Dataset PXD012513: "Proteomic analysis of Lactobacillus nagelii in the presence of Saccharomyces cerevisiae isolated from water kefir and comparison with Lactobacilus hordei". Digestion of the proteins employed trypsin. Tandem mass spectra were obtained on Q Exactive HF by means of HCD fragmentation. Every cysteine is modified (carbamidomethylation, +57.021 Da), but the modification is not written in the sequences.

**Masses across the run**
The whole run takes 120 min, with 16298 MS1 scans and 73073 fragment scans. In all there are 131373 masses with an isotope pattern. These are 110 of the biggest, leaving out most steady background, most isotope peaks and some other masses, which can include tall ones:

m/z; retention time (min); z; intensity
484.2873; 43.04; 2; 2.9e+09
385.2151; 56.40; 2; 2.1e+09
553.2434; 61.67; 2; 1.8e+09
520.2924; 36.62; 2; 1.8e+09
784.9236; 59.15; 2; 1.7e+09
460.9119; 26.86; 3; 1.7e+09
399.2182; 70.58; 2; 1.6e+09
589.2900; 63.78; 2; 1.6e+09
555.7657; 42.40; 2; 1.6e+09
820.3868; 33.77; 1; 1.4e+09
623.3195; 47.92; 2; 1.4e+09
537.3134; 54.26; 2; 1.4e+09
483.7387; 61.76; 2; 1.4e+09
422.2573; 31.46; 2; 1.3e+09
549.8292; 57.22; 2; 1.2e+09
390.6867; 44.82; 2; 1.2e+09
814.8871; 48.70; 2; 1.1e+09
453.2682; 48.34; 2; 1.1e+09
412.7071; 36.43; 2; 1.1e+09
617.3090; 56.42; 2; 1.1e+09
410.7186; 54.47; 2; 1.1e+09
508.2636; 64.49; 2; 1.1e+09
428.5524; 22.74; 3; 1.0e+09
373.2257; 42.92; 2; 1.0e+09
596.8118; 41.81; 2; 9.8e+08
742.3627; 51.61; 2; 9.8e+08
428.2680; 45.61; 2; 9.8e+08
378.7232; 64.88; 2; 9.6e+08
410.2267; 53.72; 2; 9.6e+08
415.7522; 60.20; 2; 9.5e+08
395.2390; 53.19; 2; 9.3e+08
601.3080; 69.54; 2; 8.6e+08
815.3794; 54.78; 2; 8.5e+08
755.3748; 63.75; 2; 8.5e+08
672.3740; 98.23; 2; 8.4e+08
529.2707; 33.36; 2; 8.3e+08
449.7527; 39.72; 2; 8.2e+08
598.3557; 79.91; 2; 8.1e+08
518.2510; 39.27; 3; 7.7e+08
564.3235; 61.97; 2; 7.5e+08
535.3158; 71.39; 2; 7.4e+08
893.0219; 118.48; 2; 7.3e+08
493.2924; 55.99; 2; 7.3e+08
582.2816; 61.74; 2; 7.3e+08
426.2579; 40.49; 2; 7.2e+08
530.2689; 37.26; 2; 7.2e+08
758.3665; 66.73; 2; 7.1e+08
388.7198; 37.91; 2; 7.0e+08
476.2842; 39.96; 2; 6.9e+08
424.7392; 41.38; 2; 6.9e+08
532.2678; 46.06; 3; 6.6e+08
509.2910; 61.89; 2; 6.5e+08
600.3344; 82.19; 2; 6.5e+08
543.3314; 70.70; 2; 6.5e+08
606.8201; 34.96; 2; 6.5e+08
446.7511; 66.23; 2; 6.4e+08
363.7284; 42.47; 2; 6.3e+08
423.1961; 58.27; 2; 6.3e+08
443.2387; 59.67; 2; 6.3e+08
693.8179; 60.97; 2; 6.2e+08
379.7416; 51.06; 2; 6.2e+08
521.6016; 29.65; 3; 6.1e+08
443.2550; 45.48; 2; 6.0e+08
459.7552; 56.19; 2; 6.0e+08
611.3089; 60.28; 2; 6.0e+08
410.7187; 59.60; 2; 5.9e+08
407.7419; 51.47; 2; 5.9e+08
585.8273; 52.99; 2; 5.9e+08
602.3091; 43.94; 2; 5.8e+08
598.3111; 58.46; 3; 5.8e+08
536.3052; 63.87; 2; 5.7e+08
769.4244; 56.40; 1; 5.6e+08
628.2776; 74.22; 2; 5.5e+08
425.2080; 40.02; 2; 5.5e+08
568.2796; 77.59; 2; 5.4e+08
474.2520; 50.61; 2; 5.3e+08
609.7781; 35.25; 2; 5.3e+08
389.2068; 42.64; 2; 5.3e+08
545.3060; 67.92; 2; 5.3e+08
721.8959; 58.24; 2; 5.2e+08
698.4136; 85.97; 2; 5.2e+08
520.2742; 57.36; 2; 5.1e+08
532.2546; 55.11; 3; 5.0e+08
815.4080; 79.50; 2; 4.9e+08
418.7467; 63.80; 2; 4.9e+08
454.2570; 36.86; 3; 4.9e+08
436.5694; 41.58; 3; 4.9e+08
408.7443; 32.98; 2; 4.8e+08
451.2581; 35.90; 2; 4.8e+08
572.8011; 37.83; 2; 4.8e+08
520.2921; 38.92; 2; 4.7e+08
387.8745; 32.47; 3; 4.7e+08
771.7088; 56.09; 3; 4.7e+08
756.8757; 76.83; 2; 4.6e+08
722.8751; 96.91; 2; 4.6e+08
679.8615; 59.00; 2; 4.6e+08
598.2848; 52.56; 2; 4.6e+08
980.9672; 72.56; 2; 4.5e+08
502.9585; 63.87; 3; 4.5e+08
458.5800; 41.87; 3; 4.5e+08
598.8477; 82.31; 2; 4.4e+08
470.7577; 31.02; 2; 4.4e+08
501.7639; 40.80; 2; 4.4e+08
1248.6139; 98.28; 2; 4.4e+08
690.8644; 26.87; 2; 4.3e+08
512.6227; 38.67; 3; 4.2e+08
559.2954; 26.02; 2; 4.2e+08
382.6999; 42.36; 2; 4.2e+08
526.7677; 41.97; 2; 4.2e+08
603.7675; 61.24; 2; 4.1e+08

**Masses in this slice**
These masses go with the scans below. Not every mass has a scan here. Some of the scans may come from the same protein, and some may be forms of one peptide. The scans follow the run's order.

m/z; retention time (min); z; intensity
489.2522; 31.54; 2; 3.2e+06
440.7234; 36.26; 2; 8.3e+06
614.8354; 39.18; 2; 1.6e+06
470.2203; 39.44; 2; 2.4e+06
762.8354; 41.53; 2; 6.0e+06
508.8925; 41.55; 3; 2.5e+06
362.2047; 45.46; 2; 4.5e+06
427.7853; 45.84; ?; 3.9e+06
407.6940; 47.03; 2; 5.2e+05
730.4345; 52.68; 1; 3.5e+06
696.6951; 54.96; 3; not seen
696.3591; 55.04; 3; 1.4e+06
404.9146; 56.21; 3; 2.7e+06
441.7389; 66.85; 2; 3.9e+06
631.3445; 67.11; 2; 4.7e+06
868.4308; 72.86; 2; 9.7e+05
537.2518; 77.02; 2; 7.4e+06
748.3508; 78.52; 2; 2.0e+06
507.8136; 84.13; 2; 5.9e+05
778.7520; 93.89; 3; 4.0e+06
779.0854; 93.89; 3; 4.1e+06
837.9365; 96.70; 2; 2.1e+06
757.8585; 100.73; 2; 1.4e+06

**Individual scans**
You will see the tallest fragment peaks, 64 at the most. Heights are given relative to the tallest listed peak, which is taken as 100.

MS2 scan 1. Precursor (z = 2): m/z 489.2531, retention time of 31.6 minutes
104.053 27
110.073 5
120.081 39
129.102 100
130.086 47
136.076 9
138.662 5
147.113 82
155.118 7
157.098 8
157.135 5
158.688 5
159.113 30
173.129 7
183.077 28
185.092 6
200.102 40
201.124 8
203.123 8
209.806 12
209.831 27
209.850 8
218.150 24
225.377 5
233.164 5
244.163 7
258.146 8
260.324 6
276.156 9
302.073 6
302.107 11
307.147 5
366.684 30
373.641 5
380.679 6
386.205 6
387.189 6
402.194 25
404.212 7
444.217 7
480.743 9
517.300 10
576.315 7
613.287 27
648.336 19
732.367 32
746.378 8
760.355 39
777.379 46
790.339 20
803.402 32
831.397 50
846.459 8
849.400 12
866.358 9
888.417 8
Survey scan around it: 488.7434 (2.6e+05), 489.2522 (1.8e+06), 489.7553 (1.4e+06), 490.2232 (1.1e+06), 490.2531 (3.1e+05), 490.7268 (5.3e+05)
Ions assigned: 147.11 = y1+ +K, 218.15 = y2+ +A, 576.32 = y5+ +PNF, 846.46 = y7+ +NR, 402.19 = b3+ +MNR, 613.29 = b5+ +PN, 307.15 = b5++, 760.36 = b6+ +F, 380.68 = b6++, 831.40 = b7+ +A, 129.10 = y1-H2O+, 130.09 = y1-NH3+, 201.12 = y2-NH3+, 803.40 = a7+, 480.74 = p-NH3++, 104.05 = immonium M, 120.08 = immonium F
Top hit: MNRPNFAK (prob. 98%)
Protein: Phosphoribosyl-AMP cyclohydrolase (hisI, A0A3Q8CYX4, Liquorilactobacillus hordei)

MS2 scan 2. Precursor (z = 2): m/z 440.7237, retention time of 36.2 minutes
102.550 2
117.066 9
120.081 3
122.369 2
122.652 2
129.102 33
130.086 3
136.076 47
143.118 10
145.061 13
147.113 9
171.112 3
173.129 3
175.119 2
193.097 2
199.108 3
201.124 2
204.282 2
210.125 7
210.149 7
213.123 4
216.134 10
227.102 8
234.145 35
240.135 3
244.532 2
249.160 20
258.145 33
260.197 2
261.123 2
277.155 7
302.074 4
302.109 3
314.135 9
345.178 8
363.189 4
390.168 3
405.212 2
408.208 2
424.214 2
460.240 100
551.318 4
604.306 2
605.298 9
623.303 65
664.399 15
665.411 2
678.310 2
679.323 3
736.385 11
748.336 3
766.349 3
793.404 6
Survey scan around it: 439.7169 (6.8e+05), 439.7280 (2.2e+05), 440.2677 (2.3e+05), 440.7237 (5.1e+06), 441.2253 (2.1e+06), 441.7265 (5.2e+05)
Ions assigned: 147.11 = y1+ +K, 234.15 = y2+ +S, 363.19 = y3+ +E, 460.24 = y4+ +P, 623.30 = y5+ +Y, 736.39 = y6+ +L, 793.40 = y7+ +G, 145.06 = b2+ +SG, 258.15 = b3+ +L, 129.10 = y1-H2O+, 130.09 = y1-NH3+, 216.13 = y2-H2O+, 345.18 = y3-H2O+, 605.30 = y5-H2O+, 240.14 = b3-H2O+, 117.07 = a2+, 143.12 = GL-CO internal, 171.11 = GL internal, 199.11 = PE-CO internal, 227.10 = PE internal, 249.16 = LY-CO internal, 261.12 = YP internal, 277.16 = LY internal, 314.14 = PES internal, 390.17 = YPE internal, 136.08 = immonium Y
Top hit: SGLYPESK (prob. 99%)
Protein: Carbamoyl phosphate synthase large chain (carB, A0A3S6QSZ7, Liquorilactobacillus hordei)

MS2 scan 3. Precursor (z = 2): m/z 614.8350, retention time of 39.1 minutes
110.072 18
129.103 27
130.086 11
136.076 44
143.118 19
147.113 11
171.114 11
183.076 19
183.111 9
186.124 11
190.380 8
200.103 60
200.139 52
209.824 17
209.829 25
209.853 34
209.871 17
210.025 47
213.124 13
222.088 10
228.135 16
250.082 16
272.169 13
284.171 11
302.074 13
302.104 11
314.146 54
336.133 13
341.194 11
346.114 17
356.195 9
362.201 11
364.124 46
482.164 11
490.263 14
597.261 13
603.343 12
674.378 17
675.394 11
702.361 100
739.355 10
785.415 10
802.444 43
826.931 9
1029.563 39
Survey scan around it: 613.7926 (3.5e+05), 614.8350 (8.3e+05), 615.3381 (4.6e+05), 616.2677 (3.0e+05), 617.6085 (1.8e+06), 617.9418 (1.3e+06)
Ions assigned: 147.11 = y1+ +K, 362.20 = y4+ +ASG, 490.26 = y5+ +Q, 603.34 = y6+ +L, 674.38 = y7+ +A, 802.44 = y8+ +Q, 1029.56 = y10+ +NI, 200.10 = b2+ +AQ, 314.15 = b3+ +N, 129.10 = y1-H2O+, 130.09 = y1-NH3+, 186.12 = y2-H2O+, 785.42 = y8-NH3+, 183.08 = b2-NH3+, 356.20 = QNI internal
Top hit: AQNIQALQASGK (prob. 99%)
Protein: Copper-exporting P-type ATPase (BSQ49_02145, A0A3S6QMI9, Liquorilactobacillus hordei)

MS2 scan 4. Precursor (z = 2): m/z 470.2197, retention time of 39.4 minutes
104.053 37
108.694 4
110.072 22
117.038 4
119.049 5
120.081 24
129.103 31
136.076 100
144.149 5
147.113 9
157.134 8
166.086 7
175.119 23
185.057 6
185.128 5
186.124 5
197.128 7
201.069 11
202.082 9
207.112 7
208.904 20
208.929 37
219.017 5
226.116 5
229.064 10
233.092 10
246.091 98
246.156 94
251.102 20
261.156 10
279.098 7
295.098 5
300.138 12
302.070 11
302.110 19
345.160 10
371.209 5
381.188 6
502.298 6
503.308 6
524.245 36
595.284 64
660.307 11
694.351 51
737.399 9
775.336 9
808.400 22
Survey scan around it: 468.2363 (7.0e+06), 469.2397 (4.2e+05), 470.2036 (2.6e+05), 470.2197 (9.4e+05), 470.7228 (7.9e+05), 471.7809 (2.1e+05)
Ions assigned: 175.12 = y1+ +R, 246.16 = y2+ +A, 524.25 = y4+ +YD, 595.28 = y5+ +A, 694.35 = y6+ +V, 808.40 = y7+ +N, 246.09 = b2+ +MN, 345.16 = b3+ +V, 229.06 = b2-NH3+, 251.10 = YD-CO internal, 279.10 = YD internal, 104.05 = immonium M, 136.08 = immonium Y
Top hit: MNVAYDAR (prob. 99%)
Protein: Copper-exporting P-type ATPase (BSQ49_02145, A0A3S6QMI9, Liquorilactobacillus hordei)

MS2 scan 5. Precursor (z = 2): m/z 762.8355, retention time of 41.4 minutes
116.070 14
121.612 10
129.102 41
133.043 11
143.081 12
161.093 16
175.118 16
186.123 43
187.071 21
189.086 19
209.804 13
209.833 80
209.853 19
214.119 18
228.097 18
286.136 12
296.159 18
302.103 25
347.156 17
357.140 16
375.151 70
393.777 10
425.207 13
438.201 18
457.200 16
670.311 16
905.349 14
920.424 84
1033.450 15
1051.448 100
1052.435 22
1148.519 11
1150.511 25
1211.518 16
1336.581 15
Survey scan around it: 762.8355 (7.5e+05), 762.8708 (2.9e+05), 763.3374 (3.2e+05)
Ions assigned: 1051.45 = y9+, 1150.51 = y10+ +V, 1336.58 = y12+ +GE, 189.09 = b2+ +ST, 375.15 = b4+ +GE, 129.10 = y1-H2O+, 228.10 = b3-H2O+, 357.14 = b4-H2O+, 161.09 = a2+, 347.16 = a4+, 187.07 = GE internal
Top hit: STGEVMGSDHTFEK (prob. 90%)
Protein: Carbamoyl phosphate synthase large chain (carB, A0A3S6QSZ7, Liquorilactobacillus hordei)

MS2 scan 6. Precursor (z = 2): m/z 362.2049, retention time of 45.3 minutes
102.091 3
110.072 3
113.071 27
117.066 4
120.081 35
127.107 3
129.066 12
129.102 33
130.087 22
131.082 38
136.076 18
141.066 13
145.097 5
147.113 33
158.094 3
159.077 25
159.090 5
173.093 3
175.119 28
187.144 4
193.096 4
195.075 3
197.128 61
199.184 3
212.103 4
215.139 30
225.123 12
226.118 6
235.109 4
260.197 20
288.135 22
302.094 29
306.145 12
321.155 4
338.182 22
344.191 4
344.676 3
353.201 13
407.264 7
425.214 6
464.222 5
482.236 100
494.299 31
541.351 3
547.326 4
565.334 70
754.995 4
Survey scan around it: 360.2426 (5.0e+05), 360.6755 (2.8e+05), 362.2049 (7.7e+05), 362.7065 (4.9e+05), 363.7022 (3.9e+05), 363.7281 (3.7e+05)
Ions assigned: 147.11 = y1+ +K, 260.20 = y2+ +L, 407.26 = y3+ +F, 494.30 = y4+ +S, 565.33 = y5+ +A, 159.08 = b2+ +GT, 464.22 = b5+ +ASF, 129.10 = y1-H2O+, 130.09 = y1-NH3+, 547.33 = y5-H2O+, 141.07 = b2-H2O+, 212.10 = b3-H2O+, 131.08 = a2+, 353.20 = p-H2O++, 288.14 = ASF-H2O internal, 306.15 = ASF internal, 120.08 = immonium F
Top hit: GTASFLK (prob. 99%)
Protein: Carbamoyl phosphate synthase large chain (carB, A0A3S6QSZ7, Liquorilactobacillus hordei)

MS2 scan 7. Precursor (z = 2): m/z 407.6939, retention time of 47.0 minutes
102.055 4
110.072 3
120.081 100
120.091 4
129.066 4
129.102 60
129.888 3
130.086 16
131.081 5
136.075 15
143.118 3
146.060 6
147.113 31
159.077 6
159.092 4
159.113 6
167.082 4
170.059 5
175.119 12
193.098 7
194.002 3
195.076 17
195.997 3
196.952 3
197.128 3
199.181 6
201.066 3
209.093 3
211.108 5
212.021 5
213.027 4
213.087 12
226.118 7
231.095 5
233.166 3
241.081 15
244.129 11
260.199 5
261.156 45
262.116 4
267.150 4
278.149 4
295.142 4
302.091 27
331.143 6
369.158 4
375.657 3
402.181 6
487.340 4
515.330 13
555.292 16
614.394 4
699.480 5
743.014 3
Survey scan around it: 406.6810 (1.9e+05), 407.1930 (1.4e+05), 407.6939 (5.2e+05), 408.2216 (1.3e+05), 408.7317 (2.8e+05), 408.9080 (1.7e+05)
Ions assigned: none
Top hit: unidentified

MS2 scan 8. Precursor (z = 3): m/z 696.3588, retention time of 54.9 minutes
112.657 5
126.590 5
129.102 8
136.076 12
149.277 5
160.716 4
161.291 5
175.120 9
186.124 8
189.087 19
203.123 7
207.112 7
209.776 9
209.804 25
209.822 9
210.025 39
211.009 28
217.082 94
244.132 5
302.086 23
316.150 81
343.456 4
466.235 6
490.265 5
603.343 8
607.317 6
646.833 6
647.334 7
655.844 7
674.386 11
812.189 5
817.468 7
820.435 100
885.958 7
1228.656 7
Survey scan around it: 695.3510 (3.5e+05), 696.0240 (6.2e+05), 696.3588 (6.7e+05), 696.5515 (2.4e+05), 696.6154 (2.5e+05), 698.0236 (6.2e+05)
Ions assigned: 490.27 = y5+, 603.34 = y6+ +L, 674.39 = y7+ +A, 1228.66 = y12+, 820.44 = y16++, 885.96 = y17++ +M, 217.08 = b2+ +SE, 316.15 = b3+ +V, 129.10 = y1-H2O+, 186.12 = y2-H2O+, 189.09 = a2+
Top hit: SEVMPADKAQNIQALQASGK isolated at M+1 (prob. 90%)
Protein: Copper-exporting P-type ATPase (BSQ49_02145, A0A3S6QMI9, Liquorilactobacillus hordei)

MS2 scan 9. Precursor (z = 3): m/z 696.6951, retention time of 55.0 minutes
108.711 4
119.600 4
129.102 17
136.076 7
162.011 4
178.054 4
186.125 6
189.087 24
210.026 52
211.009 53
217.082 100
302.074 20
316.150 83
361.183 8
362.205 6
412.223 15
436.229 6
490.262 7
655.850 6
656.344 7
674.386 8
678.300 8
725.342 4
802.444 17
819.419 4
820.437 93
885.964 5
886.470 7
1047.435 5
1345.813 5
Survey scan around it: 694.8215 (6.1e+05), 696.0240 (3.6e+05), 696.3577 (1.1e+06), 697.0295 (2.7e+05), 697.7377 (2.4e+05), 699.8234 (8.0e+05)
Ions assigned: 362.21 = y4+, 490.26 = y5+ +Q, 674.39 = y7+ +AL, 802.44 = y8+ +Q, 820.44 = y16++, 885.96 = y17++ +M, 217.08 = b2+ +SE, 316.15 = b3+ +V, 129.10 = y1-H2O+, 186.13 = y2-H2O+, 189.09 = a2+, 412.22 = PADK internal, 886.47 = y17++ 13C
Top hit: SEVMPADKAQNIQALQASGK isolated at M+2 (prob. 90%)
Protein: Copper-exporting P-type ATPase (BSQ49_02145, A0A3S6QMI9, Liquorilactobacillus hordei)

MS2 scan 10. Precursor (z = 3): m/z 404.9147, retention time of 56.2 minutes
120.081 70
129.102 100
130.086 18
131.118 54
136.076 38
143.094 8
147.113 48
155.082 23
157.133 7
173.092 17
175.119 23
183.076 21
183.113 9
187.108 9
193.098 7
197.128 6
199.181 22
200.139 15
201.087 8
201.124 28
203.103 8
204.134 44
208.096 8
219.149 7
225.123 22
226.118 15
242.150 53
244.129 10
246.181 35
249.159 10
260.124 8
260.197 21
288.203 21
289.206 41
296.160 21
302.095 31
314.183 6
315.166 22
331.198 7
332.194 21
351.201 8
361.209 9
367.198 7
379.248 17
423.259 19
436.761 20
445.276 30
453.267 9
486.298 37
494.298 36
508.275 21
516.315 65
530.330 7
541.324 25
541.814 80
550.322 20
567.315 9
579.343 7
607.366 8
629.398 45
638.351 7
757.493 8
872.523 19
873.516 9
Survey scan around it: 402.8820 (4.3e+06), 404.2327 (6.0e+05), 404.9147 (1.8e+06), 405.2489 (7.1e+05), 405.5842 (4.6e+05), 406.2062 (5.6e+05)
Ions assigned: 147.11 = y1+ +K, 204.13 = y2+ +G, 332.19 = y3+ +Q, 445.28 = y4+ +L, 516.32 = y5+ +A, 629.40 = y6+ +L, 757.49 = y7+ +K, 379.25 = y7++, 872.52 = y8+ +D, 436.76 = y8++, 486.30 = y9++ +V, 550.32 = y10++ +Q, 242.15 = b2+ +LQ, 129.10 = y1-H2O+, 130.09 = y1-NH3+, 187.11 = y2-NH3+, 314.18 = y3-H2O+, 315.17 = y3-NH3+, 541.32 = y10-H2O++, 541.81 = y10-NH3++, 225.12 = b2-NH3+, 567.32 = b5-NH3+, 244.13 = DK internal
Top hit: LQVDKLALQGK (prob. 99%)
Protein: Copper-exporting P-type ATPase (BSQ49_02145, A0A3S6QMI9, Liquorilactobacillus hordei)

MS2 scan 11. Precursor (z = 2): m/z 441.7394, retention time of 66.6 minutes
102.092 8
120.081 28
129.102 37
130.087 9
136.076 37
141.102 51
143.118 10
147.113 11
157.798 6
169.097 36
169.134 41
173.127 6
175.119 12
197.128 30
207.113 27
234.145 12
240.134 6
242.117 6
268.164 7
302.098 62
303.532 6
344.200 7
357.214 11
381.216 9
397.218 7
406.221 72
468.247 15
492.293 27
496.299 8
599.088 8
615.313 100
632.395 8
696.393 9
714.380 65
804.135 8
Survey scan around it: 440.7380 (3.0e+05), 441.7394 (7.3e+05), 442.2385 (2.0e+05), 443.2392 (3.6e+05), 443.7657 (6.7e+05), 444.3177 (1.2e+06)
Ions assigned: 147.11 = y1+ +K, 234.15 = y2+ +S, 381.22 = y3+ +F, 468.25 = y4+ +S, 615.31 = y5+ +F, 714.38 = y6+ +V, 406.22 = y7++ +P, 169.10 = b2+ +AP, 268.16 = b3+ +V, 129.10 = y1-H2O+, 130.09 = y1-NH3+, 397.22 = b4-H2O+, 141.10 = a2+, 169.13 = PV-CO internal, 197.13 = PV internal, 344.20 = PVF internal, 120.08 = immonium F
Top hit: APVFSFSK (prob. 99%)
Protein: Carbamoyl phosphate synthase large chain (carB, A0A3S6QSZ7, Liquorilactobacillus hordei)

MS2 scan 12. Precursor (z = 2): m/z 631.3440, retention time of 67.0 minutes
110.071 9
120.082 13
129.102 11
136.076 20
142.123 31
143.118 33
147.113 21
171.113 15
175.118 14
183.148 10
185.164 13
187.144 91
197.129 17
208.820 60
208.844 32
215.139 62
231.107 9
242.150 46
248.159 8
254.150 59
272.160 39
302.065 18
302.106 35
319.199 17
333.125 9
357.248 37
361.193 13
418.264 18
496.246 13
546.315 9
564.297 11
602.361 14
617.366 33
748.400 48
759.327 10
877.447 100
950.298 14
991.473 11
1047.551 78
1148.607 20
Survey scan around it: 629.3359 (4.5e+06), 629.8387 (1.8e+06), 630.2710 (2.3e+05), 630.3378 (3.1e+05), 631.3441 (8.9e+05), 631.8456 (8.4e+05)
Ions assigned: 147.11 = y1+ +K, 248.16 = y2+ +T, 319.20 = y3+ +A, 418.26 = y4+ +V, 546.32 = y5+ +Q, 617.37 = y6+ +A, 748.40 = y7+ +M, 877.45 = y8+ +E, 1047.55 = y10+ +GI, 1148.61 = y11+ +T, 215.14 = b2+ +IT, 272.16 = b3+ +G, 129.10 = y1-H2O+, 197.13 = b2-H2O+, 254.15 = b3-H2O+, 187.14 = a2+, 143.12 = GI-CO internal, 171.11 = GI internal
Top hit: ITGIEMAQVATK (prob. 99%)
Protein: Carbamoyl phosphate synthase large chain (carB, A0A3S6QSZ7, Liquorilactobacillus hordei)

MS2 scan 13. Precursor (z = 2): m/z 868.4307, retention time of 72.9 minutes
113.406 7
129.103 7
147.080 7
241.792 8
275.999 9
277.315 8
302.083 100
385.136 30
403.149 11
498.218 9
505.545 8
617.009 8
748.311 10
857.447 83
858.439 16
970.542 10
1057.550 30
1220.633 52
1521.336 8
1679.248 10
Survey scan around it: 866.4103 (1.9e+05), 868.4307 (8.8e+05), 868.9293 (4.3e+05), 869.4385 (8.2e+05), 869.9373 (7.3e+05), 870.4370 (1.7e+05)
Ions assigned: 857.45 = y8+, 970.54 = y9+ +L, 1057.55 = y10+ +S, 1220.63 = y11+ +Y, 403.15 = b4+, 129.10 = y1-H2O+, 385.14 = b4-H2O+, 498.22 = b5-H2O+, 748.31 = b7-H2O+
Top hit: DGETIYSLPNNSLGQK (prob. 90%)
Protein: Cell division protein DIVIC (BSQ49_02590, A0A3Q8CY48, Liquorilactobacillus hordei)

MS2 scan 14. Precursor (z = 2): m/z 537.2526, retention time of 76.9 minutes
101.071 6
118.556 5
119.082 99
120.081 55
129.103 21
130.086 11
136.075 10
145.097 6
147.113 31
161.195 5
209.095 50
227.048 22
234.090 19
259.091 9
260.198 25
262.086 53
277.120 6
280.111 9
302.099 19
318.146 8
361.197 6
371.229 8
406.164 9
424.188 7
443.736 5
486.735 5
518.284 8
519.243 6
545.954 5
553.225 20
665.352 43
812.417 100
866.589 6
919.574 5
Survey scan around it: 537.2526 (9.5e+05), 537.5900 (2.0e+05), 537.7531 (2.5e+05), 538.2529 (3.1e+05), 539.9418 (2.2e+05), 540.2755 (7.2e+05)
Ions assigned: 147.11 = y1+ +K, 260.20 = y2+ +I, 518.28 = y4+ +EE, 665.35 = y5+ +F, 812.42 = y6+ +F, 486.74 = y7++ +C, 262.09 = b2+ +TC, 129.10 = y1-H2O+, 130.09 = y1-NH3+, 371.23 = y3-H2O+, 234.09 = a2+, 259.09 = EE internal, 277.12 = FE internal, 406.16 = FEE internal, 424.19 = FFE internal, 519.24 = FEEI internal, 120.08 = immonium F
Top hit: TCFFEEIK (prob. 99%)
Protein: Phosphoribosyl-AMP cyclohydrolase (hisI, A0A3Q8CYX4, Liquorilactobacillus hordei)

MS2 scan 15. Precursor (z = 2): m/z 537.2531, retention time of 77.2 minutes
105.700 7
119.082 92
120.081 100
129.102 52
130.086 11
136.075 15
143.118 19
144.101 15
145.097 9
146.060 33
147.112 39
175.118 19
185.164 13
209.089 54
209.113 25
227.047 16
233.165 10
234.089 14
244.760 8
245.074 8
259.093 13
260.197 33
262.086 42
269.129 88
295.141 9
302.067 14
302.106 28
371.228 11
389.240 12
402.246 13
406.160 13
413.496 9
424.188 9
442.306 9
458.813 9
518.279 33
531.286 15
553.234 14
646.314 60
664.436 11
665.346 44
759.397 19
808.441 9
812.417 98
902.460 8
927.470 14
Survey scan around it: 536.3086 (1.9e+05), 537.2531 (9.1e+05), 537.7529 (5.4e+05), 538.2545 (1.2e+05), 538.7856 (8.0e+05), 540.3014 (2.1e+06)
Same precursor as scan 14 and at about the same time. Recurring here: scan 14's b2+, y1+, y2+, y4+, y5+ and y6+.
Ions assigned: 147.11 = y1+ +K, 260.20 = y2+ +I, 389.24 = y3+ +E, 518.28 = y4+ +E, 665.35 = y5+ +F, 812.42 = y6+ +F, 262.09 = b2+ +TC, 129.10 = y1-H2O+, 130.09 = y1-NH3+, 371.23 = y3-H2O+, 234.09 = a2+, 406.16 = FEE internal, 424.19 = FFE internal, 120.08 = immonium F
Top hit: TCFFEEIK (prob. 99%)
Protein: Phosphoribosyl-AMP cyclohydrolase (hisI, A0A3Q8CYX4, Liquorilactobacillus hordei)

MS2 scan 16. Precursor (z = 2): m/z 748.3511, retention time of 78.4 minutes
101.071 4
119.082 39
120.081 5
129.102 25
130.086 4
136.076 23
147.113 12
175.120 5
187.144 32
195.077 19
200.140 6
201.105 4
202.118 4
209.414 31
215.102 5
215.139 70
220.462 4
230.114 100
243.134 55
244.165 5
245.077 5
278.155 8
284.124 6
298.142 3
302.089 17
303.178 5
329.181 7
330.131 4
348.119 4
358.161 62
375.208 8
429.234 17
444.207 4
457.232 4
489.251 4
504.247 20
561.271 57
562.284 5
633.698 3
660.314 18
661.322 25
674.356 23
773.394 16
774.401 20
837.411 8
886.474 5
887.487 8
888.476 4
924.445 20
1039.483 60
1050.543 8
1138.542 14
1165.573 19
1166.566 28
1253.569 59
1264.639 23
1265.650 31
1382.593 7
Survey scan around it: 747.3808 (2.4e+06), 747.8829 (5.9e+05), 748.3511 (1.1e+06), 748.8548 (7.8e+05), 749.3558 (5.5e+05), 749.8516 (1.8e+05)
Ions assigned: 147.11 = y1+ +K, 278.16 = y2+ +M, 504.25 = y4+ +PE, 561.27 = y5+ +G, 674.36 = y6+ +L, 837.41 = y7+ +Y, 924.45 = y8+ +S, 1039.48 = y9+ +D, 1138.54 = y10+ +V, 1253.57 = y11+ +D, 1382.59 = y12+ +E, 243.13 = b2+ +LE, 358.16 = b3+ +D, 457.23 = b4+ +V, 129.10 = y1-H2O+, 130.09 = y1-NH3+, 215.14 = a2+, 429.23 = a4+, 215.10 = DV internal, 245.08 = ED internal, 284.12 = GPE internal, 330.13 = DVD internal, 136.08 = immonium Y
Top hit: LEDVDSYLGPEMK (prob. 99%)
Protein: Carbamoyl phosphate synthase large chain (carB, A0A3S6QSZ7, Liquorilactobacillus hordei)

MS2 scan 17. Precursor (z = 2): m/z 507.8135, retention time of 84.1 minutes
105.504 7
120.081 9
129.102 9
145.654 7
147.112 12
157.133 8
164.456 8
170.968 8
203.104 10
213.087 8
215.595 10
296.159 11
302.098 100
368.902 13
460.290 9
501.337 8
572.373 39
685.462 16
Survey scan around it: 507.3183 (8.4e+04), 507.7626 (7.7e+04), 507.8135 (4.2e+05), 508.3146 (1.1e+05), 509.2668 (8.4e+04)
Ions assigned: 147.11 = y1+ +K, 501.34 = y4+ +QII, 572.37 = y5+ +A, 685.46 = y6+ +L, 129.10 = y1-H2O+, 213.09 = b2-H2O+, 203.10 = a2+
Top hit: ETVLAQIIK (prob. 95%)
Protein: Copper-exporting P-type ATPase (BSQ49_02145, A0A3S6QMI9, Liquorilactobacillus hordei)

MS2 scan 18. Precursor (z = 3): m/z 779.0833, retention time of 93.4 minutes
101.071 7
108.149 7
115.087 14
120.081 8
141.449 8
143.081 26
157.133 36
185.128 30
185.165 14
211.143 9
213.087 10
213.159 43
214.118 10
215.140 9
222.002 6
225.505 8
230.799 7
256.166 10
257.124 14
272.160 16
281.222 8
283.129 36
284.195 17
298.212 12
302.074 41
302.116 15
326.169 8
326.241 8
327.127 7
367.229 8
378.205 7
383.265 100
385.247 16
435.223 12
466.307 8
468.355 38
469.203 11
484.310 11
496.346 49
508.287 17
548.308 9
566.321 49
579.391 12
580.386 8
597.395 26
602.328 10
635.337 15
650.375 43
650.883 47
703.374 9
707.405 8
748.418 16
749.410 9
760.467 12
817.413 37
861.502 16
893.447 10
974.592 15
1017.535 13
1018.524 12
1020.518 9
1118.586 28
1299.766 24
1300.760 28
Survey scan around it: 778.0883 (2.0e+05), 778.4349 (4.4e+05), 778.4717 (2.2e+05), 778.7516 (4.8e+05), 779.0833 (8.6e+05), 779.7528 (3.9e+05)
Ions assigned: 602.33 = y6+, 703.37 = y7+ +T, 817.41 = y8+ +N, 1017.54 = y10+ +SL, 1118.59 = y11+ +T, 893.45 = b8+, 213.09 = b2-NH3+, 101.07 = a1+
Top hit: QTAIEHNVPLLTSLNTADALGR isolated at M+1 (prob. 80%)
Protein: Carbamoyl phosphate synthase large chain (carB, A0A3S6QSZ7, Liquorilactobacillus hordei), if the peptide is right

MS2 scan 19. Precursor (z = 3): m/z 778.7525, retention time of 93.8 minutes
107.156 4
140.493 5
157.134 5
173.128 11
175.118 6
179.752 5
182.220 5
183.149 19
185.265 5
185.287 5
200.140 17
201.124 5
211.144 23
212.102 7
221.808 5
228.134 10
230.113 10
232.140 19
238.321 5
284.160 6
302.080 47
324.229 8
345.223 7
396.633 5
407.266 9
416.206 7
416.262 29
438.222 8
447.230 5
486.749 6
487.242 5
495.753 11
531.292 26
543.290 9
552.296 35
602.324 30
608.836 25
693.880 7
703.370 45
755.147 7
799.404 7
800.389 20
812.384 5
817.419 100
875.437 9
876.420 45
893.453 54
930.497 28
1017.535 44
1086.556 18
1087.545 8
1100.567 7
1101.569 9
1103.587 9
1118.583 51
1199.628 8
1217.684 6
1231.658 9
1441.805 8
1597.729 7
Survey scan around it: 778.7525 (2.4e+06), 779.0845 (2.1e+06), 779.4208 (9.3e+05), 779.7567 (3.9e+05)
Ions assigned: 175.12 = y1+ +R, 232.14 = y2+ +G, 345.22 = y3+ +L, 416.26 = y4+ +A, 531.29 = y5+ +D, 602.32 = y6+ +A, 703.37 = y7+ +T, 817.42 = y8+ +N, 930.50 = y9+ +L, 1017.54 = y10+ +S, 1118.58 = y11+ +T, 1231.66 = y12+ +L, 1441.81 = y14+ +PL, 230.11 = b2+ +QT, 893.45 = b8+, 447.23 = b8++, 495.75 = b9++ +P, 1103.59 = b10+ +L, 552.30 = b10++, 608.84 = b11++ +L, 799.40 = y8-H2O+, 800.39 = y8-NH3+, 1100.57 = y11-H2O+, 1101.57 = y11-NH3+, 212.10 = b2-H2O+, 875.44 = b8-H2O+, 876.42 = b8-NH3+, 438.22 = b8-H2O++, 486.75 = b9-H2O++, 487.24 = b9-NH3++, 1086.56 = b10-NH3+, 543.29 = b10-H2O++, 1199.63 = b11-NH3+, 693.88 = b13-H2O++, 173.13 = SL-CO internal, 183.15 = PL-CO internal, 200.14 = LN-CO internal, 201.12 = SL internal, 211.14 = PL internal, 228.13 = LN internal, 324.23 = PLL internal
Top hit: QTAIEHNVPLLTSLNTADALGR (prob. 99%)
Protein: Carbamoyl phosphate synthase large chain (carB, A0A3S6QSZ7, Liquorilactobacillus hordei)

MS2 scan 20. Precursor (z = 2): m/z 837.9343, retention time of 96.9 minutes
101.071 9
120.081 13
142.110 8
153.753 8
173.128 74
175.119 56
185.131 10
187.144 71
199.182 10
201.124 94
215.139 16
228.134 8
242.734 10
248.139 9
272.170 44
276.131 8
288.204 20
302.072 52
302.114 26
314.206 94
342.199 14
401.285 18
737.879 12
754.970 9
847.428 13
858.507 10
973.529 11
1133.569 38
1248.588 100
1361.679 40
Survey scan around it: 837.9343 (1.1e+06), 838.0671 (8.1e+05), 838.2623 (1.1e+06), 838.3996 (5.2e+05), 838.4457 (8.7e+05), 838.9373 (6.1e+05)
Ions assigned: 175.12 = y1+ +R, 288.20 = y2+ +I, 401.29 = y3+ +L, 858.51 = y7+, 973.53 = y8+ +D, 1133.57 = y9+ +C, 1248.59 = y10+ +D, 1361.68 = y11+ +L, 737.88 = y12++ +L, 201.12 = b2+ +SI, 314.21 = b3+ +L, 173.13 = a2+, 187.14 = TL-CO internal, 215.14 = TL internal, 101.07 = immonium Q
Top hit: SILLDCDQDTLLIR (prob. 90%)
Protein: Phosphoribosyl-AMP cyclohydrolase (hisI, A0A3Q8CYX4, Liquorilactobacillus hordei)

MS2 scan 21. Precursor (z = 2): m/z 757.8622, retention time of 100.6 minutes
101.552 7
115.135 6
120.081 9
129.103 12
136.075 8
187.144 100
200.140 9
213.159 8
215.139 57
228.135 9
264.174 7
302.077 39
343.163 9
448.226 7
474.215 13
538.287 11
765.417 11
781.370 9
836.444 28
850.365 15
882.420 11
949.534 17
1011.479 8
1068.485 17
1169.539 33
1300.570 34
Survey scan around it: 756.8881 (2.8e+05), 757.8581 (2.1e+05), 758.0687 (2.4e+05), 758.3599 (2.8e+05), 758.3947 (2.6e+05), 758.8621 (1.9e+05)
Ions assigned: 448.23 = y3+ +WSR, 781.37 = y5+ +WF, 882.42 = y6+ +T, 1011.48 = y7+ +E, 1068.49 = y8+ +G, 1169.54 = y9+ +T, 1300.57 = y10+ +M, 215.14 = b2+ +TI, 187.14 = a2+, 120.08 = immonium F
Top hit: TIMTGETWFWSR (prob. 90%)
Protein: Phosphoribosyl-AMP cyclohydrolase (hisI, A0A3Q8CYX4, Liquorilactobacillus hordei)

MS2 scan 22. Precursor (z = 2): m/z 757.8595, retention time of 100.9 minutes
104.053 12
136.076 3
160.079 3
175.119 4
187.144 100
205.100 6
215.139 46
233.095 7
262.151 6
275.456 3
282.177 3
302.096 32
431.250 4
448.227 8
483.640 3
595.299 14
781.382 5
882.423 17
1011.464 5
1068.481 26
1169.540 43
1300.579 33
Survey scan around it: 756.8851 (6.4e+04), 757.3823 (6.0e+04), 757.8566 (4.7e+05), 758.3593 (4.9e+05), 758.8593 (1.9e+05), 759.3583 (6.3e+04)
Same precursor as scan 21 and at about the same time. The peaks in common include scan 21's b2+, y3+, y5+, y6+, y7+, y8+, y9+ and y10+.
Ions assigned: 175.12 = y1+ +R, 262.15 = y2+ +S, 448.23 = y3+ +W, 595.30 = y4+ +F, 781.38 = y5+ +W, 882.42 = y6+ +T, 1011.46 = y7+ +E, 1068.48 = y8+ +G, 1169.54 = y9+ +T, 1300.58 = y10+ +M, 215.14 = b2+ +TI, 187.14 = a2+, 205.10 = MT-CO internal, 233.10 = MT internal, 104.05 = immonium M
Top hit: TIMTGETWFWSR (prob. 99%)
Protein: Phosphoribosyl-AMP cyclohydrolase (hisI, A0A3Q8CYX4, Liquorilactobacillus hordei)

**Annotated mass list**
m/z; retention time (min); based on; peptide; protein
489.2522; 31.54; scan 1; MNRPNFAK; hisI
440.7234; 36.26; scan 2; SGLYPESK; carB
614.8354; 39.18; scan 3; AQNIQALQASGK; Copper-exporting P-type ATPase (A0A3S6QMI9)
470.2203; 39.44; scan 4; MNVAYDAR; Copper-exporting P-type ATPase (A0A3S6QMI9)
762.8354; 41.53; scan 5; STGEVMGSDHTFEK; carB
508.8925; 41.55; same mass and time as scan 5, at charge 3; STGEVMGSDHTFEK; carB
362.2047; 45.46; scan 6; GTASFLK; carB
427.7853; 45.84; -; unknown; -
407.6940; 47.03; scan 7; unknown; -
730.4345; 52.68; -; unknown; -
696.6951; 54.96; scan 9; SEVMPADKAQNIQALQASGK isolated at M+2; Copper-exporting P-type ATPase (A0A3S6QMI9)
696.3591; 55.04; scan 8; SEVMPADKAQNIQALQASGK isolated at M+1; Copper-exporting P-type ATPase (A0A3S6QMI9)
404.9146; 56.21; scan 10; LQVDKLALQGK; Copper-exporting P-type ATPase (A0A3S6QMI9)
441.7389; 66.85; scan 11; APVFSFSK; carB
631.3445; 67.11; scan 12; ITGIEMAQVATK; carB
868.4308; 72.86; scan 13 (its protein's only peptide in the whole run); DGETIYSLPNNSLGQK; Cell division protein DIVIC (A0A3Q8CY48) (rests on one peptide)
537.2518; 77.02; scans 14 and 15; TCFFEEIK; hisI
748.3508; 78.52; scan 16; LEDVDSYLGPEMK; carB
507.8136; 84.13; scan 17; ETVLAQIIK; Copper-exporting P-type ATPase (A0A3S6QMI9)
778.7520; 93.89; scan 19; QTAIEHNVPLLTSLNTADALGR; carB
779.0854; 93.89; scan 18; QTAIEHNVPLLTSLNTADALGR isolated at M+1 (uncertain); carB, if the peptide is right
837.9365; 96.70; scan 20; SILLDCDQDTLLIR; hisI
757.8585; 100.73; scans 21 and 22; TIMTGETWFWSR; hisI

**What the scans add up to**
- Scans 1, 14, 15, 20, 21 and 22: 4 peptides of Phosphoribosyl-AMP cyclohydrolase (hisI, A0A3Q8CYX4, Liquorilactobacillus hordei). These scans cover residues 1-8, 37-48, 68-81 and 95-102 of its 107 residues.
- Scans 2, 5, 6, 11, 12, 16 and 19: 7 peptides of Carbamoyl phosphate synthase large chain (carB, A0A3S6QSZ7, Liquorilactobacillus hordei). These scans cover residues 847-858, 872-879, 885-919, 969-975 and 1028-1049 of its 1062 residues. Scan 18 may belong here too.
- Scans 3, 4, 8, 9, 10 and 17: 5 peptides of Copper-exporting P-type ATPase (BSQ49_02145, A0A3S6QMI9, Liquorilactobacillus hordei). These scans cover residues 42-49, 322-330, 535-545 and 609-628 of its 751 residues.